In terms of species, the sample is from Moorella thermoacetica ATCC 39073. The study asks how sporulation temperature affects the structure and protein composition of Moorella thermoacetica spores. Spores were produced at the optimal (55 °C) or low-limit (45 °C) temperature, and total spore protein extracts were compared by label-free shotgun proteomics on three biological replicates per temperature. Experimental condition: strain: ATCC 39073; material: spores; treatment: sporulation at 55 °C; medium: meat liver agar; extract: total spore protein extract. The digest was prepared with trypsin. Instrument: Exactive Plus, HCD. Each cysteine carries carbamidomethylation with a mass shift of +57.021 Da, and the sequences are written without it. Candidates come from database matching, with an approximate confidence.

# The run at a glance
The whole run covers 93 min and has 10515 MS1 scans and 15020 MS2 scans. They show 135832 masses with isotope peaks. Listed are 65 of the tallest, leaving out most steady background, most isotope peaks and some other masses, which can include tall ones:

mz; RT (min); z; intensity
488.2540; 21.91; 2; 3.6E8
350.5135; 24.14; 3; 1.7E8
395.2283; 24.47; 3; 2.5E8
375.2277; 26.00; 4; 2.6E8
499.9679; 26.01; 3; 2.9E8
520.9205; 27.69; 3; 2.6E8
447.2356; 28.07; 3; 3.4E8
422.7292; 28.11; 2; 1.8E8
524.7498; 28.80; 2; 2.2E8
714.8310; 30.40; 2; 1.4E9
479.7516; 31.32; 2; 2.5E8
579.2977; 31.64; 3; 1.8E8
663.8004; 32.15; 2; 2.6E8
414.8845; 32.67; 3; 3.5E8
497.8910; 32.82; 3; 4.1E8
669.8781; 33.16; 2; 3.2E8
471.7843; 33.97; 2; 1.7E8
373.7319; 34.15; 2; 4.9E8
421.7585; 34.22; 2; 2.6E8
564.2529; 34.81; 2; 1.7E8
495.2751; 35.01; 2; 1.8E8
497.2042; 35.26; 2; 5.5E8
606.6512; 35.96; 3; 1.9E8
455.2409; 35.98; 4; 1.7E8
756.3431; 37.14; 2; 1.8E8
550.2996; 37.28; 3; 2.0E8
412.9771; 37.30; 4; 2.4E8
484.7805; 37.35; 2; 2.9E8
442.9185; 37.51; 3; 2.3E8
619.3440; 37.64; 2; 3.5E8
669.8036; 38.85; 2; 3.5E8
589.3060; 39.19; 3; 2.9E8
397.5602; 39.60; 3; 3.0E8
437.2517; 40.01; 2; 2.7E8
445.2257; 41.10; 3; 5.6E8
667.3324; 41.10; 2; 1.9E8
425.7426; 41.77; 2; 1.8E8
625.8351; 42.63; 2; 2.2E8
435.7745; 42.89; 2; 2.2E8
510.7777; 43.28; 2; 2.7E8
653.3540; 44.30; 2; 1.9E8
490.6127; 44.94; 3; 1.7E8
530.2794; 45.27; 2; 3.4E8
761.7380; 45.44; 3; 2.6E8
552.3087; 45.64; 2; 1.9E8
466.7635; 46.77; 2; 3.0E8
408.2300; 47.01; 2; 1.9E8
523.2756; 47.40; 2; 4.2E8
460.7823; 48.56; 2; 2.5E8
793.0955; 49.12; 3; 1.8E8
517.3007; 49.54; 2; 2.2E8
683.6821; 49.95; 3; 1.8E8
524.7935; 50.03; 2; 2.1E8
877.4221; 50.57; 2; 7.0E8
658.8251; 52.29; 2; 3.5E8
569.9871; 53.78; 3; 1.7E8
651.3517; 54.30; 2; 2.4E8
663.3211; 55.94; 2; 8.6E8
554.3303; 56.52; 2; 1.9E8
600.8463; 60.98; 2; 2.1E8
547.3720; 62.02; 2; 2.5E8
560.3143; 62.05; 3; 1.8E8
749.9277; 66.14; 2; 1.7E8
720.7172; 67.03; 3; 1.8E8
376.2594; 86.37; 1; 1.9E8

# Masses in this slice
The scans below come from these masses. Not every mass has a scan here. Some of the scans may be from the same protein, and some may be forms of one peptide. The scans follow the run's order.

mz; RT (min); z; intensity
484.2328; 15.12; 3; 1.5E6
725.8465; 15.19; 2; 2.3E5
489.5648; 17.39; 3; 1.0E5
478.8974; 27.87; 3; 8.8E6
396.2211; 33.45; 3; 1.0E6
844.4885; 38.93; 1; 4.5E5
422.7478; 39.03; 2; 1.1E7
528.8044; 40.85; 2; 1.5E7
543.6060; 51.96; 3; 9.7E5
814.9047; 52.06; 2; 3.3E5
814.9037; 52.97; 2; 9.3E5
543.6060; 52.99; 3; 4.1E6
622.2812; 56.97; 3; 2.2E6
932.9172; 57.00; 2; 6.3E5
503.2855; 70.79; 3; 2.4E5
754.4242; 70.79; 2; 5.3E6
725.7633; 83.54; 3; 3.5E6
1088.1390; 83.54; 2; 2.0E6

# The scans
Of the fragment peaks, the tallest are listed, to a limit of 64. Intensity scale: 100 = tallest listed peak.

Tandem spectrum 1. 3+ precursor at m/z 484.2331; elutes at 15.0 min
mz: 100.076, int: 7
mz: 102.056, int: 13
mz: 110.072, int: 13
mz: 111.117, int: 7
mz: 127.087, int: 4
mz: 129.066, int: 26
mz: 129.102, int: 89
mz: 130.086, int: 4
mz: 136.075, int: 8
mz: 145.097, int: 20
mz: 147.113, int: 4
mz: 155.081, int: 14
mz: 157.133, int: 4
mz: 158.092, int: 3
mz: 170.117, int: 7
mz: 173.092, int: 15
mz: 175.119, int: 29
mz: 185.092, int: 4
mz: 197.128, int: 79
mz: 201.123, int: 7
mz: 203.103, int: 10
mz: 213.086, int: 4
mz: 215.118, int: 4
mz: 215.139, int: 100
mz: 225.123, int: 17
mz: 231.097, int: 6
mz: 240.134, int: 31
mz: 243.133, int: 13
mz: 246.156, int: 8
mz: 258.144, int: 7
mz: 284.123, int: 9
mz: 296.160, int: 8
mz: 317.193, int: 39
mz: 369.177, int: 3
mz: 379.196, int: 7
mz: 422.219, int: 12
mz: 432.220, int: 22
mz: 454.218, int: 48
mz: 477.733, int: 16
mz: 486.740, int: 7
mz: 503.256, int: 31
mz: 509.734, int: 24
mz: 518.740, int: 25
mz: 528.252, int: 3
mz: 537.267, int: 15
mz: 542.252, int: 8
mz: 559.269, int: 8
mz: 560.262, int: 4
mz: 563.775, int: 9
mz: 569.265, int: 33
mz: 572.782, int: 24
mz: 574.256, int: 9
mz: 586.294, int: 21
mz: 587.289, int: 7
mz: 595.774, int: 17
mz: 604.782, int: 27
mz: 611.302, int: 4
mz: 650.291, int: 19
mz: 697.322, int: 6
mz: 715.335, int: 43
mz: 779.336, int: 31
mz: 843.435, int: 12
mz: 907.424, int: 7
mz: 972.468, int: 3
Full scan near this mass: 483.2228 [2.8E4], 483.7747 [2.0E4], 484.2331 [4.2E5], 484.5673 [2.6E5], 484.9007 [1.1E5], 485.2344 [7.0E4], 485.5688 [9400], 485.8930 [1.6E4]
Proposed sequence: EIATEKEM(+15.99)ADAAR
Probability correct: 99%
From: Hydroxymethylpyrimidine/phosphomethylpyrimidine kinase (Moth_0867, Q2RK55)
Peak assignments:
- a1, 102.06
- internal AT-CO, 145.10
- internal AT-H2O, 155.08
- y1-NH3, 158.09
- internal AT, 173.09
- y1, 175.12
- internal TE-CO, 203.10
- internal TE-H2O, 213.09
- a2, 215.14
- b2-H2O, 225.12
- internal TE, 231.10
- internal EK-H2O, 240.13
- b2, 243.13
- y2, 246.16
- internal EK, 258.14
- b3-H2O, 296.16
- y3, 317.19
- y8-CH4SO 2+, 422.22
- y4, 432.22
- y8 2+, 454.22
- y9-CH4SO 2+, 486.74
- y5, 503.26
- y9-H2O 2+, 509.73
- y9 2+, 518.74
- y10-CH4SO 2+, 537.27
- y10-H2O 2+, 560.26
- y10 2+, 569.27
- y11-CH4SO 2+, 572.78
- y6-CH4SO, 586.29
- y11-H2O 2+, 595.77
- y11 2+, 604.78
- y6, 650.29
- y7-CH4SO, 715.34
- y7, 779.34
- y8-CH4SO, 843.44
- y8, 907.42
- y9-CH4SO, 972.47

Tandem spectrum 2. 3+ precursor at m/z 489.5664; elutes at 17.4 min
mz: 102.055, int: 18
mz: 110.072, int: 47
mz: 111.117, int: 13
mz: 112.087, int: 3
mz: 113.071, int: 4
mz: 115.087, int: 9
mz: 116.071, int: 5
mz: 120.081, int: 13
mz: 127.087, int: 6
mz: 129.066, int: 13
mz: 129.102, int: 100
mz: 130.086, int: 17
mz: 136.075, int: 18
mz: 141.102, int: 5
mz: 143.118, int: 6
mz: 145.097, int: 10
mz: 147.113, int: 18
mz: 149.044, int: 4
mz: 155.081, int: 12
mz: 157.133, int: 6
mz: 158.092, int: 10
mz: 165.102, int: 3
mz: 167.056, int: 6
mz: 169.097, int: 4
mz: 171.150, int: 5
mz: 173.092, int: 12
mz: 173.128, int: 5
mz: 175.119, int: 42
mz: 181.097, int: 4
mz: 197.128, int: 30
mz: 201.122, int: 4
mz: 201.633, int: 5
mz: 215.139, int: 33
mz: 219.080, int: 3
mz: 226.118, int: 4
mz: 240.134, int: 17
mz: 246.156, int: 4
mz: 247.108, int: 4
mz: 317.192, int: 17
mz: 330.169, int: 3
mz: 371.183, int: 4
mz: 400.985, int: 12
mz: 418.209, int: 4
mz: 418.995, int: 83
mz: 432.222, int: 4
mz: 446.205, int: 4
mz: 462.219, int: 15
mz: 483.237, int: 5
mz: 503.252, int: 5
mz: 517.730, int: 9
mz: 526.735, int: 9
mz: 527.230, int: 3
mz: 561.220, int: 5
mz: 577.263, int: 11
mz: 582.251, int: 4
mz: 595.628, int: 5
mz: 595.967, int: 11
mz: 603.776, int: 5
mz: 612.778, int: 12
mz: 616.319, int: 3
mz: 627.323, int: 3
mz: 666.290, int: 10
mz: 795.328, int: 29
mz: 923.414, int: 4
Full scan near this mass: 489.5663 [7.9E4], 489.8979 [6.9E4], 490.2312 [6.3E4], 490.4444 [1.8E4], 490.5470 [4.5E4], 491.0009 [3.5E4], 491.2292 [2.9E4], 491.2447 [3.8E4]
Against scan 1, this peptide measures about 16.00 Da heavier. The peaks in common include that scan's y1, y2, y3, y4 and y5. Shifted by that mass, divided by the ion's charge: scan 1's y6 to 666.29, y7 to 795.33, y8 to 923.41, y8 2+ to 462.22, y9 2+ to 526.74.
Proposed sequence: EIATEKEM(+31.99)ADAAR
Probability correct: 90%
From: Hydroxymethylpyrimidine/phosphomethylpyrimidine kinase (Moth_0867, Q2RK55)
Peak assignments:
- a1, 102.06
- imm. R-NH3, 112.09
- y1-NH3, 158.09
- y1, 175.12
- a2, 215.14
- y2, 246.16
- y3, 317.19
- y4, 432.22
- y8 2+, 462.22
- y5, 503.25
- y9-H2O 2+, 517.73
- y9 2+, 526.74
- y10 2+, 577.26
- y11-H2O 2+, 603.78
- y11 2+, 612.78
- y6, 666.29
- y7, 795.33
- y8, 923.41

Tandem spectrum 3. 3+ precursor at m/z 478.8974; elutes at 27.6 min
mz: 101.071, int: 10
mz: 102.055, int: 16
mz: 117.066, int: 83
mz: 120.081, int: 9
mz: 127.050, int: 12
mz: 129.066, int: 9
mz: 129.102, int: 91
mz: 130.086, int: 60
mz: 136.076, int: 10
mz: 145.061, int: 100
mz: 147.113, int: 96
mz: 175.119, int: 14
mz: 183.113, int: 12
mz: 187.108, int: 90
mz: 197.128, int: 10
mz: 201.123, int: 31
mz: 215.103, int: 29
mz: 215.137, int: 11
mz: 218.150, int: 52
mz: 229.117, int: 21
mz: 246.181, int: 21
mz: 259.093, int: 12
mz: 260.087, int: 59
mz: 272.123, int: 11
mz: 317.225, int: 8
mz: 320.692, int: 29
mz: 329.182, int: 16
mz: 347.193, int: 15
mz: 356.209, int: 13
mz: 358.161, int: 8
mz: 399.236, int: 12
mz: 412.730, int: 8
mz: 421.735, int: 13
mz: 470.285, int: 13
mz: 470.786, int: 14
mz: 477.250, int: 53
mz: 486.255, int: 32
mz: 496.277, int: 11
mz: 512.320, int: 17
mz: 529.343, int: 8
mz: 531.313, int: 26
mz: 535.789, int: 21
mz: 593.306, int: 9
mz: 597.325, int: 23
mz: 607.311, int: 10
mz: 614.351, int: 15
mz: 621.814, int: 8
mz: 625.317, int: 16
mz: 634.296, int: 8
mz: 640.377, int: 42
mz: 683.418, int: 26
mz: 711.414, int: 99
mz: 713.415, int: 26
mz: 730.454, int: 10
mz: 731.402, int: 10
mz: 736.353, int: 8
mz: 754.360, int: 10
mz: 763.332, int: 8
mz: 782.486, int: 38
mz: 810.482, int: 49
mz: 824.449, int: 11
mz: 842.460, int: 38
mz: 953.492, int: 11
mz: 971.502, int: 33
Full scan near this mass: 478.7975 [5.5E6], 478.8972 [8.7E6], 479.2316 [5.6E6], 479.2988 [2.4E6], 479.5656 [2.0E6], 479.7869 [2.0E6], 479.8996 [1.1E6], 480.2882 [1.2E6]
Compared with scan 1, this peptide measures about 16.01 Da lighter. Recurring here: scan 1's y1. Shifted by that mass: that scan's y6 to 634.30, y7 to 763.33.
Proposed sequence: EIATEKEMADAAR
Probability correct: 55%
Alternative assignments: LVYEAM(+15.99)AYQMAK as its M+1 isotope, probability 5%
More than one sequence is compatible with the scan.
From: Hydroxymethylpyrimidine/phosphomethylpyrimidine kinase (Moth_0867, Q2RK55), if the peptide is right
Peak assignments for the leading candidate:
- a1, 102.06
- y1, 175.12
- a2, 215.14
- y6, 634.30
- y7, 763.33
Apparently also in the isolation window: RLELQAVK [z=2] - y1 147.11, y2 246.18, b3 399.24, b4 512.32, b5 640.38, b6 711.41, b7 810.48

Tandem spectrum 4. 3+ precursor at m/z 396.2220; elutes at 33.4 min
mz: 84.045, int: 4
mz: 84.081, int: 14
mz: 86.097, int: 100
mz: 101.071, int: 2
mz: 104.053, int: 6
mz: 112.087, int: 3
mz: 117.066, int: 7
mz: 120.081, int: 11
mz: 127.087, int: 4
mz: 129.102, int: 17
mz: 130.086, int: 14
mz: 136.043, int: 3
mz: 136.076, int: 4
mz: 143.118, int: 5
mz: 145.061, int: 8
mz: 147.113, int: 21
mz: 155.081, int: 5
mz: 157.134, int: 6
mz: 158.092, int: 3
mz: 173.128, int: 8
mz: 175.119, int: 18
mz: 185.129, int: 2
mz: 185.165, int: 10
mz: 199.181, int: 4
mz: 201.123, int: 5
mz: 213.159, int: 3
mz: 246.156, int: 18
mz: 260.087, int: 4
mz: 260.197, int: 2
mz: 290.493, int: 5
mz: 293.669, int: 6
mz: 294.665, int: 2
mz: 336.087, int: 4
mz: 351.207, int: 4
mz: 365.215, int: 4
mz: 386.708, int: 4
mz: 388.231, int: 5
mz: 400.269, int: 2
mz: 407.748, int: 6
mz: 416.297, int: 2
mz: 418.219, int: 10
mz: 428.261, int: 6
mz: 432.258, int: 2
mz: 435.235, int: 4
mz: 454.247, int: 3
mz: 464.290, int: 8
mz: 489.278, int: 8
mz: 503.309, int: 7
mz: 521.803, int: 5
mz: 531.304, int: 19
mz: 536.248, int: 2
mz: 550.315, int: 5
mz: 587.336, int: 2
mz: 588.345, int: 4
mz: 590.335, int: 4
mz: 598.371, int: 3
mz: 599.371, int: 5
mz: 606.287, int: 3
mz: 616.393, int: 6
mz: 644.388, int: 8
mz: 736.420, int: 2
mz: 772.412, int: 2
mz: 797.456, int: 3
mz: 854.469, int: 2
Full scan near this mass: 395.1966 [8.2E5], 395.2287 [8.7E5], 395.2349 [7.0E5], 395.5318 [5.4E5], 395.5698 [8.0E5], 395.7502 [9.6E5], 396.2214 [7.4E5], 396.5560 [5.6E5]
Proposed sequence: SGDLLLARDAR
Probability correct: 99%
From: Hydroxymethylpyrimidine/phosphomethylpyrimidine kinase (Moth_0867, Q2RK55)
Peak assignments:
- imm. L/I, 86.10
- imm. R-NH3, 112.09
- a2, 117.07
- b2, 145.06
- y1-NH3, 158.09
- y1, 175.12
- y2, 246.16
- b3, 260.09
- y5 2+, 294.67
- y6 2+, 351.21
- y7 2+, 407.75
- y8 2+, 464.29
- y9 2+, 521.80
- y10 2+, 550.32
- y7-NH3, 797.46

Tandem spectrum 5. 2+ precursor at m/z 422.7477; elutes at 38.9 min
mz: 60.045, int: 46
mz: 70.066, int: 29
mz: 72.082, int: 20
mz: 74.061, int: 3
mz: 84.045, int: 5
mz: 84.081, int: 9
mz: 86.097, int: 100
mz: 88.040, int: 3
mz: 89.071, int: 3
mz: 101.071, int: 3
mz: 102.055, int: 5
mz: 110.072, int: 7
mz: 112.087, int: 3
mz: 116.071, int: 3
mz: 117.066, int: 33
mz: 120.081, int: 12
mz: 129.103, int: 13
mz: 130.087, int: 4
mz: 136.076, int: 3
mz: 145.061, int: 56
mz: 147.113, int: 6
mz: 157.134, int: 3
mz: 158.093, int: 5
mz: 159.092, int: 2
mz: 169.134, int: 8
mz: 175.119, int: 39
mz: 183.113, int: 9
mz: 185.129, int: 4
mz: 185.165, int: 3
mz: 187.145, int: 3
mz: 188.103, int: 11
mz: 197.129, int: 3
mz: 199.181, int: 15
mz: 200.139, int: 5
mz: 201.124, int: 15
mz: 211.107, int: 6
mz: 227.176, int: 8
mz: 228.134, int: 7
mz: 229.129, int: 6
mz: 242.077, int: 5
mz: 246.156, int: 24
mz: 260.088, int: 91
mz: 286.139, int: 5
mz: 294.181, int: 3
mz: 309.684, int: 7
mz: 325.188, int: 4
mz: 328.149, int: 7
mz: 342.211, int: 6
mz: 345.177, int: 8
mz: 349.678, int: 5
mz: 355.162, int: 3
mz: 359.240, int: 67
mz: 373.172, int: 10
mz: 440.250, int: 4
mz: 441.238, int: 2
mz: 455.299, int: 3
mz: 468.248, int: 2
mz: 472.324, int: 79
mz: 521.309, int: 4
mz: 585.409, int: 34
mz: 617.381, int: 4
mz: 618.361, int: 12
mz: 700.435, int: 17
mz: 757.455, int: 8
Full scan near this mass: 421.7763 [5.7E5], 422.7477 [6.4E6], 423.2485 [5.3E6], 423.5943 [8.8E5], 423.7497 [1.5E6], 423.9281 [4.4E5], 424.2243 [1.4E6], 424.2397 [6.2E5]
Relative to scan 4, this peptide measures about 342.16 Da lighter. Shared peaks include scan 4's b2, b3, y1 and y2.
Proposed sequence: SGDLLLAR
Probability correct: 99%
From: Hydroxymethylpyrimidine/phosphomethylpyrimidine kinase (Moth_0867, Q2RK55)
Peak assignments:
- a1, 60.05
- imm. L/I, 86.10
- imm. D, 88.04
- imm. R-NH3, 112.09
- a2, 117.07
- b2, 145.06
- internal LA-CO, 157.13
- y1-NH3, 158.09
- y1, 175.12
- internal LA, 185.13
- internal LL-CO, 199.18
- internal LL, 227.18
- y2-NH3, 229.13
- b3-H2O, 242.08
- y2, 246.16
- b3, 260.09
- internal GDL, 286.14
- y3-NH3, 342.21
- a4, 345.18
- b4-H2O, 355.16
- y3, 359.24
- b4, 373.17
- y4-NH3, 455.30
- b5-H2O, 468.25
- y4, 472.32
- y5, 585.41
- y6, 700.44
- y7, 757.46

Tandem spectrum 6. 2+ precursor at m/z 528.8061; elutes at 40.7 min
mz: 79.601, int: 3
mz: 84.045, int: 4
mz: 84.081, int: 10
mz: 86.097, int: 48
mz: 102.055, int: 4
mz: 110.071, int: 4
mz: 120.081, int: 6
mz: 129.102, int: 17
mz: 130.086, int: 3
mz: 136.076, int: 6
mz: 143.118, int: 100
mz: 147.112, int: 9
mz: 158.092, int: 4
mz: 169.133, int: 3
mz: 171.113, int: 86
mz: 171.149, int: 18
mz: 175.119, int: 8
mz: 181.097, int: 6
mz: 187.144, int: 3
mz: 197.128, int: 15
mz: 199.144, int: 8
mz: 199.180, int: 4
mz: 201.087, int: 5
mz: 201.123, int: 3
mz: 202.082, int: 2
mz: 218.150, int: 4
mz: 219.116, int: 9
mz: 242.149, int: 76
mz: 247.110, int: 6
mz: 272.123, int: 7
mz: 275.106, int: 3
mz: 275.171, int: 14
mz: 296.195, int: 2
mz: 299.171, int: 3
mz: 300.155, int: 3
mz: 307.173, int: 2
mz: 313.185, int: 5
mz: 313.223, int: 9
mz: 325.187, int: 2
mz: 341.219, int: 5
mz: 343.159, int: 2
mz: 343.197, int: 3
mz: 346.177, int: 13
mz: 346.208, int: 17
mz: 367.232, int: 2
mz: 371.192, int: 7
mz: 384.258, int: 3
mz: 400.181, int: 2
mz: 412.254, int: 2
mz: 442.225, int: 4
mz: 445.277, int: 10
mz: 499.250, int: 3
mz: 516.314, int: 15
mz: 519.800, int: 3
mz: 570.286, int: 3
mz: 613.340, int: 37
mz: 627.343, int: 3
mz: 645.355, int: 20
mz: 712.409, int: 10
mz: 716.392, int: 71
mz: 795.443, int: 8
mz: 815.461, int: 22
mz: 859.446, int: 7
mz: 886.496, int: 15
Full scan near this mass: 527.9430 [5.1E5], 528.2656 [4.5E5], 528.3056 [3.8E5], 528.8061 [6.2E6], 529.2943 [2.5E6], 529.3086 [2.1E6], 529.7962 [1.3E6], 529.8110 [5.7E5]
Proposed sequence: GLAVAEAVAGAK
Probability correct: 99%
From: Hydroxymethylpyrimidine/phosphomethylpyrimidine kinase (Moth_0867, Q2RK55)
Peak assignments:
- imm. E-H2O, 84.05
- imm. K-NH3, 84.08
- imm. L/I, 86.10
- imm. E, 102.06
- y1-H2O, 129.10
- y1-NH3, 130.09
- a2, 143.12
- y1, 147.11
- b2, 171.11
- internal AE, 201.09
- y2-NH3, 201.12
- y2, 218.15
- b3, 242.15
- internal AEA, 272.12
- y3, 275.17
- internal AVAG, 299.17
- internal VAE, 300.16
- a4, 313.22
- b4, 341.22
- y4, 346.21
- internal AVAE, 371.19
- a5, 384.26
- b5, 412.25
- y5, 445.28
- y6, 516.31
- precursor-H2O 2+, 519.80
- y7-H2O, 627.34
- y7, 645.36
- y8, 716.39
- y9, 815.46
- y10, 886.50
Apparently also in the isolation window: VVM(+15.99)VPNLGGR [z=2] - y1 175.12, b2 199.14, b3 346.18, y6 613.34, y7 712.41, y8 859.45

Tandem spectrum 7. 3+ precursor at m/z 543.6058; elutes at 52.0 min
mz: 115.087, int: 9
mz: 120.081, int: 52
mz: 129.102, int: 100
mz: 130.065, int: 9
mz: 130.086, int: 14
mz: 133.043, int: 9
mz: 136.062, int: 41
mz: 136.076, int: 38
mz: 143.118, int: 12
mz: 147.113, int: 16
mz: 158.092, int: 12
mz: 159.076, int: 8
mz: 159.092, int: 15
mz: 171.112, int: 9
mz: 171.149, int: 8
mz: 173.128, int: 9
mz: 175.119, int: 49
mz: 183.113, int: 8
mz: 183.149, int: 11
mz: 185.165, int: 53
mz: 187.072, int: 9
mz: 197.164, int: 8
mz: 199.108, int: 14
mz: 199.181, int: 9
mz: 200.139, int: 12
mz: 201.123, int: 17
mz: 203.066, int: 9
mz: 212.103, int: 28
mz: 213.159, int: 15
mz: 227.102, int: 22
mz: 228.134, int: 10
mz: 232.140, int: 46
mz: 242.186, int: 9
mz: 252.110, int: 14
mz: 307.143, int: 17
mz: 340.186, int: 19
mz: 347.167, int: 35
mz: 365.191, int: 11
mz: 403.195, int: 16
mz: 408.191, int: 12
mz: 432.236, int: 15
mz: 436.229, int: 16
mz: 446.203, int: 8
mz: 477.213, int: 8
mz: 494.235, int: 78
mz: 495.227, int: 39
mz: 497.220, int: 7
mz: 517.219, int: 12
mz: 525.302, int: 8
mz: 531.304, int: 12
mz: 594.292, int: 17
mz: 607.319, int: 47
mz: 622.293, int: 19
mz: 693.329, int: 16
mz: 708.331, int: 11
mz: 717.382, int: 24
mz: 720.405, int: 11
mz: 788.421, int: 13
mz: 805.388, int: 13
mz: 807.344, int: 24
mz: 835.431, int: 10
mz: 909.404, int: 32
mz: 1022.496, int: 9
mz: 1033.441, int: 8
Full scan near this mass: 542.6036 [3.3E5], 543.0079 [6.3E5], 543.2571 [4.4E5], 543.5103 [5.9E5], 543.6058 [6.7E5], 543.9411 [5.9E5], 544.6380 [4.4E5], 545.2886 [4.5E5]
Proposed sequence: GGHLAGEATDILFDGR
Probability correct: 99%
From: Hydroxymethylpyrimidine/phosphomethylpyrimidine kinase (Moth_0867, Q2RK55)
Peak assignments:
- imm. F, 120.08
- y1-NH3, 158.09
- y1, 175.12
- y2, 232.14
- b3, 252.11
- y3, 347.17
- b4, 365.19
- b5, 436.23
- b10-H2O 2+, 446.20
- y4-NH3, 477.21
- y4, 494.24
- y5, 607.32
- b7, 622.29
- b8, 693.33
- y6, 720.41
- y7, 835.43
- b10, 909.40
- b11, 1022.50

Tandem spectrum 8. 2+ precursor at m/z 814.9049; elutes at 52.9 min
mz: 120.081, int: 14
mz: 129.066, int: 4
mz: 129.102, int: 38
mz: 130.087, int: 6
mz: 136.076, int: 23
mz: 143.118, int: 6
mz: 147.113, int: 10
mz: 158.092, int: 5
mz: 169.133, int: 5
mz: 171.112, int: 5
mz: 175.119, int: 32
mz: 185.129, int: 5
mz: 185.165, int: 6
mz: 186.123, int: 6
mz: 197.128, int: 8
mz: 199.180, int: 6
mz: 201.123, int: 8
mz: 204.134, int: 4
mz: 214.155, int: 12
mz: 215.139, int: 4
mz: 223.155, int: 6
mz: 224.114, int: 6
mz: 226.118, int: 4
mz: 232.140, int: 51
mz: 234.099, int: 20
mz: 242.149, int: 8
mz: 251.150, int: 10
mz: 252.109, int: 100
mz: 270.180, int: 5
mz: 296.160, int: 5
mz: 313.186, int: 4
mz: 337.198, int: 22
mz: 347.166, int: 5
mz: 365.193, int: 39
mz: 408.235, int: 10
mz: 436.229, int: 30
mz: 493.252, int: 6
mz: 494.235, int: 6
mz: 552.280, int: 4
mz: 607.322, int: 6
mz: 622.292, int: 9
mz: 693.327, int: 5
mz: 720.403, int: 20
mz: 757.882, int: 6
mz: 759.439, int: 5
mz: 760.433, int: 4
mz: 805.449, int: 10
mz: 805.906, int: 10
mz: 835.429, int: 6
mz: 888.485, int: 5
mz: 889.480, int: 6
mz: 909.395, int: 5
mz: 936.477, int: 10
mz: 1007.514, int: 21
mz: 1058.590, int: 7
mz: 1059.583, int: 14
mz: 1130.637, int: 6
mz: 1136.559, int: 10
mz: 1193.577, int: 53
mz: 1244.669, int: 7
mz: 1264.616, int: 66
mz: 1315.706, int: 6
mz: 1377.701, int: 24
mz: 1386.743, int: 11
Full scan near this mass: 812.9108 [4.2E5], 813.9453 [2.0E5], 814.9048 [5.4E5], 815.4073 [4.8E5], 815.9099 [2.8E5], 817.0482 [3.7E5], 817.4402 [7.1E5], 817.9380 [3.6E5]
Same neutral mass as scan 7, at another charge. The peaks in common include that scan's b8, y1, y2, y3, y4, y5, y6 and y7.
Proposed sequence: GGHLAGEATDILFDGR
Probability correct: 99%
From: Hydroxymethylpyrimidine/phosphomethylpyrimidine kinase (Moth_0867, Q2RK55)
Peak assignments:
- imm. F, 120.08
- internal AG, 129.07
- y1-NH3, 158.09
- y1, 175.12
- internal LA, 185.13
- internal HL-CO, 223.16
- a3, 224.11
- y2, 232.14
- b3-H2O, 234.10
- internal LAG, 242.15
- internal HL, 251.15
- b3, 252.11
- a4, 337.20
- y3, 347.17
- b4, 365.19
- a5, 408.24
- b5, 436.23
- b6, 493.25
- y4, 494.24
- y5, 607.32
- b7, 622.29
- b8, 693.33
- y6, 720.40
- y14 2+, 757.88
- precursor-H2O 2+, 805.91
- y7, 835.43
- y8, 936.48
- y9, 1007.51
- y10, 1136.56
- y11, 1193.58
- y12, 1264.62
- y13, 1377.70

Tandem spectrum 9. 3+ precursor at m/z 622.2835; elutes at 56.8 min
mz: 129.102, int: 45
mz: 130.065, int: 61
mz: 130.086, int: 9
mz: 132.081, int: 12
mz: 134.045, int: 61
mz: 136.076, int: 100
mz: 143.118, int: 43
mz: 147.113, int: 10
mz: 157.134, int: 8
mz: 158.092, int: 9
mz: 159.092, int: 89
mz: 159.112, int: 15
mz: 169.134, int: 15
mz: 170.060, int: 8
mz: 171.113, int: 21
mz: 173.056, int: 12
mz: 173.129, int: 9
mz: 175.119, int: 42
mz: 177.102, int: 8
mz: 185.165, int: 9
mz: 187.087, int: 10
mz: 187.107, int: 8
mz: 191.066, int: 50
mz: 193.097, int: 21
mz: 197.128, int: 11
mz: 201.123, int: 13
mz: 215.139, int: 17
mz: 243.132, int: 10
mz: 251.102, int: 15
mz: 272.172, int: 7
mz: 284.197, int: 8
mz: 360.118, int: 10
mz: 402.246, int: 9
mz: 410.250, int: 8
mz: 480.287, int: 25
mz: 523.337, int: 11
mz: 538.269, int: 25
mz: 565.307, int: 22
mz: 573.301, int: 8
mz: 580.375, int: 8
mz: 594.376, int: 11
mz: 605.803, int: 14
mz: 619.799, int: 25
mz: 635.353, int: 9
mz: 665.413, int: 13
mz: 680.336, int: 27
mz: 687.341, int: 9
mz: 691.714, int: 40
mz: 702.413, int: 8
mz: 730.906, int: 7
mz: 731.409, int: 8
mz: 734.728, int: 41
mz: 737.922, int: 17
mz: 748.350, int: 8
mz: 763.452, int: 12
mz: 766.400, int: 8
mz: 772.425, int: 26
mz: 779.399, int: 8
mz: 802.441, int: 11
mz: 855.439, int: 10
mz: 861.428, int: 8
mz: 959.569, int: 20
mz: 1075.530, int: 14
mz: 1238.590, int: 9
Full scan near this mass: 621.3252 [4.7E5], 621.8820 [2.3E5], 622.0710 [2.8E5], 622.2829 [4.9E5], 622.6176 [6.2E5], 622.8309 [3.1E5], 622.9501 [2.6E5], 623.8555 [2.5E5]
Proposed sequence: GYGPVHHLVDYYSWGD
Probability correct: 90%
From: Hydroxymethylpyrimidine/phosphomethylpyrimidine kinase (Moth_0867, Q2RK55)
Peak assignments:
- y1, 134.05
- imm. Y, 136.08
- imm. W, 159.09
- y2-H2O, 173.06
- y2, 191.07
- a2, 193.10
- b10 2+, 538.27
- b11 2+, 619.80
- b7, 748.35
- b8, 861.43
- b10, 1075.53
- b11, 1238.59

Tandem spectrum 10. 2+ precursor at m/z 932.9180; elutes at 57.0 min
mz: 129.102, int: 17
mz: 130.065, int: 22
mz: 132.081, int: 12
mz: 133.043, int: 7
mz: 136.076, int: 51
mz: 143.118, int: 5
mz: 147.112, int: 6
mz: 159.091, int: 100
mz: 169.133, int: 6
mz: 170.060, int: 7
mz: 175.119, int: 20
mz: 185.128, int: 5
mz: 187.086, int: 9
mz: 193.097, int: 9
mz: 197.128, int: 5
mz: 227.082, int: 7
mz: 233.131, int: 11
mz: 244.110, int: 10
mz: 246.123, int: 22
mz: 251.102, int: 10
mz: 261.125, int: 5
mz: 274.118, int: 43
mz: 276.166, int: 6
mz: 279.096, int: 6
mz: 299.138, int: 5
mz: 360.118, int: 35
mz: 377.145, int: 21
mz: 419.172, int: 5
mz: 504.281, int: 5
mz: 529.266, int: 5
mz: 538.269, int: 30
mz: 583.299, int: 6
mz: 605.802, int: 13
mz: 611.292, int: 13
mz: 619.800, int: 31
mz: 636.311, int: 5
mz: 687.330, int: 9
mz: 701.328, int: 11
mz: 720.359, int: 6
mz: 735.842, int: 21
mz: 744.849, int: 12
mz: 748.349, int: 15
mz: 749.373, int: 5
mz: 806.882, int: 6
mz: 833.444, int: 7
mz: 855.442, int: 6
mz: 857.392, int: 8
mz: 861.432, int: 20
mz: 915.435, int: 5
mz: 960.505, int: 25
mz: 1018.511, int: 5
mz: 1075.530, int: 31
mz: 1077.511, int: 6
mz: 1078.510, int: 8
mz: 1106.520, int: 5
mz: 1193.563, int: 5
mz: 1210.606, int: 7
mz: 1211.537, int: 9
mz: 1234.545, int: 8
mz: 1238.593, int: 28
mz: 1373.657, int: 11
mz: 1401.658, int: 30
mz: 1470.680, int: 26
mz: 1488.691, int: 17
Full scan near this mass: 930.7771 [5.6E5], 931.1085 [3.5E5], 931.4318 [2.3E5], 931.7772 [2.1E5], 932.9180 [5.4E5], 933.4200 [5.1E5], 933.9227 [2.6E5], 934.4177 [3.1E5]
The same neutral mass as scan 9, in a different charge state and at about the same time. Recurring here: scan 9's b7, b8, b10, b10 2+, b11 and b11 2+.
Proposed sequence: GYGPVHHLVDYYSWGD
Probability correct: 99%
From: Hydroxymethylpyrimidine/phosphomethylpyrimidine kinase (Moth_0867, Q2RK55)
Peak assignments:
- imm. Y, 136.08
- imm. W, 159.09
- internal PV-CO, 169.13
- a2, 193.10
- internal PV, 197.13
- internal SW-CO, 246.12
- internal YS, 251.10
- internal SW, 274.12
- internal DY, 279.10
- y3, 377.15
- b10-H2O 2+, 529.27
- b10 2+, 538.27
- a6, 583.30
- b6, 611.29
- b11 2+, 619.80
- b12 2+, 701.33
- a7, 720.36
- b13-H2O 2+, 735.84
- b13 2+, 744.85
- b7, 748.35
- a8, 833.44
- b15-H2O 2+, 857.39
- b8, 861.43
- b9, 960.51
- b10, 1075.53
- a11, 1210.61
- b11, 1238.59
- a12, 1373.66
- b12, 1401.66
- b13-H2O, 1470.68
- b13, 1488.69

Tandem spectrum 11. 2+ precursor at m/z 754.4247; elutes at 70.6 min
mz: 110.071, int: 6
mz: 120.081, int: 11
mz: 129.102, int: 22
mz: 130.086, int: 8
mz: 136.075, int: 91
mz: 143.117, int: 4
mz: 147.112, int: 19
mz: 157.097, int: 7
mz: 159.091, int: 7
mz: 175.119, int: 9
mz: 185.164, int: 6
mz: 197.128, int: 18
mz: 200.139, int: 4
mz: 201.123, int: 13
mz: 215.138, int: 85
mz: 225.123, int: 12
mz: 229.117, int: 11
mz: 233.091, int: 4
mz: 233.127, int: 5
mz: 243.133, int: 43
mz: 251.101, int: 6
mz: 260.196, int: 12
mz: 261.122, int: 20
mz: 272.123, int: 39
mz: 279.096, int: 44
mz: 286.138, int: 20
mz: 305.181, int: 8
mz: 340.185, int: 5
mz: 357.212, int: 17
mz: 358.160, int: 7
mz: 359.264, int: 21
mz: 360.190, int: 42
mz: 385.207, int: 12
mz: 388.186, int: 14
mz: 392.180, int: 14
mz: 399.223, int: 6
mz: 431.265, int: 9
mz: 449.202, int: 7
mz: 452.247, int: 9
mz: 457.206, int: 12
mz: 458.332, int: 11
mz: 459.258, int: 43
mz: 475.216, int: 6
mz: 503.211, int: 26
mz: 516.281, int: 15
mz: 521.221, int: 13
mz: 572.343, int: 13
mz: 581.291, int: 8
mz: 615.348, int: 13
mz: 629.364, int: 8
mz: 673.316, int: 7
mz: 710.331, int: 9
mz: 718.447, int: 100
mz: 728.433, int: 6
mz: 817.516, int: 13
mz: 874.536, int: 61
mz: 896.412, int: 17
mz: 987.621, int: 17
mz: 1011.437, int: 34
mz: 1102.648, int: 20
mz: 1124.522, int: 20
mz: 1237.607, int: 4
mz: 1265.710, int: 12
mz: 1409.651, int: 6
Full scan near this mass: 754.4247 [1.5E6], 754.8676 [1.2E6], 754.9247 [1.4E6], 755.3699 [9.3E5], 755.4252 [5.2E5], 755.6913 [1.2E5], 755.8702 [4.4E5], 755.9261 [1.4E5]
Proposed sequence: ELYDLGVPYVVIK
Probability correct: 99%
From: Hydroxymethylpyrimidine/phosphomethylpyrimidine kinase (Moth_0867, Q2RK55)
Peak assignments:
- y1-H2O, 129.10
- y1-NH3, 130.09
- imm. Y, 136.08
- y1, 147.11
- internal VP, 197.13
- internal DL-CO, 201.12
- a2, 215.14
- b2-H2O, 225.12
- internal DL, 229.12
- internal PY-CO, 233.13
- b2, 243.13
- internal YD-CO, 251.10
- y2, 260.20
- internal PY, 261.12
- internal YD, 279.10
- internal DLG, 286.14
- y3, 359.26
- internal VPY, 360.19
- b3-H2O, 388.19
- internal LYD, 392.18
- internal YDLG, 449.20
- y4, 458.33
- internal VPYV, 459.26
- b4-H2O, 503.21
- b4, 521.22
- internal PYVVI, 572.34
- b6-H2O, 673.32
- y6, 718.45
- y7, 817.52
- y8, 874.54
- y9, 987.62
- y10, 1102.65
- y11, 1265.71
Apparently also in the isolation window: VGDLLDWEEFSAK [z=2] - b2 157.10, b3 272.12, y3 305.18, b4 385.21, y4 452.25, y5 581.29, y6 710.33, y7 896.41, y8 1011.44, y9 1124.52, y10 1237.61, y12 1409.65

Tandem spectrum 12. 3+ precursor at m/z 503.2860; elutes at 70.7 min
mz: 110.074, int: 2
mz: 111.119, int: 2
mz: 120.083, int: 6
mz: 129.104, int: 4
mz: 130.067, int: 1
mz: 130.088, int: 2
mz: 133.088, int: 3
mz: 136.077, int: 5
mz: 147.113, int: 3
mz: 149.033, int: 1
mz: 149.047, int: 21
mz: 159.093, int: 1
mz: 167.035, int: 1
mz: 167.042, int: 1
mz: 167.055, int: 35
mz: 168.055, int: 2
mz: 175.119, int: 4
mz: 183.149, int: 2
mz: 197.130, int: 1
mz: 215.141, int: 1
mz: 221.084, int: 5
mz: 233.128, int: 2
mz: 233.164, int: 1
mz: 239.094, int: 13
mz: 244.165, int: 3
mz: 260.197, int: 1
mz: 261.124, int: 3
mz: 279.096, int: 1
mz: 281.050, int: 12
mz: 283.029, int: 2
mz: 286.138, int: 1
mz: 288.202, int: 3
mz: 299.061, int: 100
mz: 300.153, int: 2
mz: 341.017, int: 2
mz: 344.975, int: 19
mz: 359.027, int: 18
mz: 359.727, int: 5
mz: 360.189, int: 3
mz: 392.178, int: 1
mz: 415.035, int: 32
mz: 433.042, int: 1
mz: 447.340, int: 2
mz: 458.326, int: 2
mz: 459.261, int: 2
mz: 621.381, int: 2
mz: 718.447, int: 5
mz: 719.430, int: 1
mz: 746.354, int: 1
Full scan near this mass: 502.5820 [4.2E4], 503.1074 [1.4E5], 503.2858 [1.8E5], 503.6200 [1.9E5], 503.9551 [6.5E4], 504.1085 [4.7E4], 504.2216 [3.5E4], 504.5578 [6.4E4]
Same neutral mass as scan 11, in a different charge state and at about the same time. The peaks in common include that scan's y1, y2 and y6.
Proposed sequence: ELYDLGVPYVVIK
Probability correct: 90%
From: Hydroxymethylpyrimidine/phosphomethylpyrimidine kinase (Moth_0867, Q2RK55)
Peak assignments:
- y1-NH3, 130.09
- imm. Y, 136.08
- y1, 147.11
- a2, 215.14
- y2, 260.20
- y6 2+, 359.73
- y6, 718.45

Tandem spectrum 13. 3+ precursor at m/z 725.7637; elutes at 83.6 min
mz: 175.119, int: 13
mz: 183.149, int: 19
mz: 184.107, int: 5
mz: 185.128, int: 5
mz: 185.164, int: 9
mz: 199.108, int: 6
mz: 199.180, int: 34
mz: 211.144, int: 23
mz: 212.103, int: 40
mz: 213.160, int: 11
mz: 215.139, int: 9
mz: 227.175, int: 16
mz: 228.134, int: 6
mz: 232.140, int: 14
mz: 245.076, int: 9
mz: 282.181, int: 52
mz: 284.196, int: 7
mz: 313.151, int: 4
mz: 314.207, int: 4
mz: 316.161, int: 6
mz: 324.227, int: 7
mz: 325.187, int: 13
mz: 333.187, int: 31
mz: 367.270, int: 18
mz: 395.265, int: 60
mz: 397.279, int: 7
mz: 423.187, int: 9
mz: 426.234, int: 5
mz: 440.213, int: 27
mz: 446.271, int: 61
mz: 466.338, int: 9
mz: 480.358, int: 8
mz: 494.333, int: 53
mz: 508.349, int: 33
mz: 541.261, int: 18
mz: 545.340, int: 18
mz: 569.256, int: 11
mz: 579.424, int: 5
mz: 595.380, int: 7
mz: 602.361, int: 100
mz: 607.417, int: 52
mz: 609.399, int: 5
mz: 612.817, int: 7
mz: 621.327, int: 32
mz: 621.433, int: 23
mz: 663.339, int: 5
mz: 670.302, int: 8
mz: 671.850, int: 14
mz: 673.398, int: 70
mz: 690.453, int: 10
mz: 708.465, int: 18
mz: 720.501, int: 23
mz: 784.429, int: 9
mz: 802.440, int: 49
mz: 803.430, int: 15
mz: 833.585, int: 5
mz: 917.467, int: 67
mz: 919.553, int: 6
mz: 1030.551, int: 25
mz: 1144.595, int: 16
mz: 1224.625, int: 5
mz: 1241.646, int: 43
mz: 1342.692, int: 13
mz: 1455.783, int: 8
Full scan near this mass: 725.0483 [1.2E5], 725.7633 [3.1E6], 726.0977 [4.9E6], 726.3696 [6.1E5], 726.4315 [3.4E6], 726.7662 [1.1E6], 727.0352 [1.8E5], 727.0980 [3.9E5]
Proposed sequence: LLPLALVITPNLDEAGVLTGR
Probability correct: 99%
From: Hydroxymethylpyrimidine/phosphomethylpyrimidine kinase (Moth_0867, Q2RK55)
Peak assignments:
- y1, 175.12
- internal LP-CO, 183.15
- internal PN-CO, 184.11
- internal LA, 185.13
- internal LV-CO, 185.16
- internal TP, 199.11
- a2, 199.18
- internal LP, 211.14
- internal PN, 212.10
- internal LV, 213.16
- internal IT, 215.14
- b2, 227.18
- internal NL, 228.13
- y2, 232.14
- internal DE, 245.08
- internal PLA, 282.18
- internal ALV, 284.20
- internal TPN, 313.15
- internal VIT, 314.21
- y3-NH3, 316.16
- b3, 324.23
- internal PNL, 325.19
- y3, 333.19
- internal LPLA, 395.27
- internal LALV, 397.28
- internal ITPN, 426.23
- internal PNLD, 440.21
- y4, 446.27
- internal PLALV, 494.33
- b5, 508.35
- y5, 545.34
- internal PNLDE, 569.26
- y6, 602.36
- internal PLALVI, 607.42
- y12-NH3 2+, 612.82
- y12 2+, 621.33
- b6, 621.43
- y13-NH3 2+, 663.34
- y13 2+, 671.85
- y7, 673.40
- b7, 720.50
- y8-H2O, 784.43
- y8, 802.44
- b8, 833.59
- y9, 917.47
- y10, 1030.55
- y11, 1144.60
- y12-NH3, 1224.63
- y12, 1241.65
- y13, 1342.69
- y14, 1455.78

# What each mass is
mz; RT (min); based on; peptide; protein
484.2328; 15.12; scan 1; EIATEKEM(+15.99)ADAAR; Hydroxymethylpyrimidine/phosphomethylpyrimidine kinase (Q2RK55)
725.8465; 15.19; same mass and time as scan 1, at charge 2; EIATEKEM(+15.99)ADAAR; Hydroxymethylpyrimidine/phosphomethylpyrimidine kinase (Q2RK55)
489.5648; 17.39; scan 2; EIATEKEM(+31.99)ADAAR; Hydroxymethylpyrimidine/phosphomethylpyrimidine kinase (Q2RK55)
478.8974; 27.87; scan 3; EIATEKEMADAAR (uncertain); Hydroxymethylpyrimidine/phosphomethylpyrimidine kinase (Q2RK55), if the peptide is right
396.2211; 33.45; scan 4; SGDLLLARDAR; Hydroxymethylpyrimidine/phosphomethylpyrimidine kinase (Q2RK55)
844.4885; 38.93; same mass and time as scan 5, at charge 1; SGDLLLAR; Hydroxymethylpyrimidine/phosphomethylpyrimidine kinase (Q2RK55)
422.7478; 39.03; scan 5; SGDLLLAR; Hydroxymethylpyrimidine/phosphomethylpyrimidine kinase (Q2RK55)
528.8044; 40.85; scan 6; GLAVAEAVAGAK; Hydroxymethylpyrimidine/phosphomethylpyrimidine kinase (Q2RK55)
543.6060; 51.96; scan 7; GGHLAGEATDILFDGR; Hydroxymethylpyrimidine/phosphomethylpyrimidine kinase (Q2RK55)
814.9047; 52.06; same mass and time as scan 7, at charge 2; GGHLAGEATDILFDGR; Hydroxymethylpyrimidine/phosphomethylpyrimidine kinase (Q2RK55)
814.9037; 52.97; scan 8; GGHLAGEATDILFDGR; Hydroxymethylpyrimidine/phosphomethylpyrimidine kinase (Q2RK55)
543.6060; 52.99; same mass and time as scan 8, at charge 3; GGHLAGEATDILFDGR; Hydroxymethylpyrimidine/phosphomethylpyrimidine kinase (Q2RK55)
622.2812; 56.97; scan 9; GYGPVHHLVDYYSWGD; Hydroxymethylpyrimidine/phosphomethylpyrimidine kinase (Q2RK55)
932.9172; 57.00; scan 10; GYGPVHHLVDYYSWGD; Hydroxymethylpyrimidine/phosphomethylpyrimidine kinase (Q2RK55)
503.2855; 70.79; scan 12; ELYDLGVPYVVIK; Hydroxymethylpyrimidine/phosphomethylpyrimidine kinase (Q2RK55)
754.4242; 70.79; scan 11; ELYDLGVPYVVIK; Hydroxymethylpyrimidine/phosphomethylpyrimidine kinase (Q2RK55)
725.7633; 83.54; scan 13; LLPLALVITPNLDEAGVLTGR; Hydroxymethylpyrimidine/phosphomethylpyrimidine kinase (Q2RK55)
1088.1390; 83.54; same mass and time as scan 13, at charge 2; LLPLALVITPNLDEAGVLTGR; Hydroxymethylpyrimidine/phosphomethylpyrimidine kinase (Q2RK55)

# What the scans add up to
- Scans 1, 2, 4, 5, 6, 7, 8, 9, 10, 11, 12 and 13: 8 peptides of Hydroxymethylpyrimidine/phosphomethylpyrimidine kinase (Moth_0867, Q2RK55). These scans cover residues 110-120, 127-189, 222-233 and 249-264 of its 264 residues. Scan 3 may belong here too.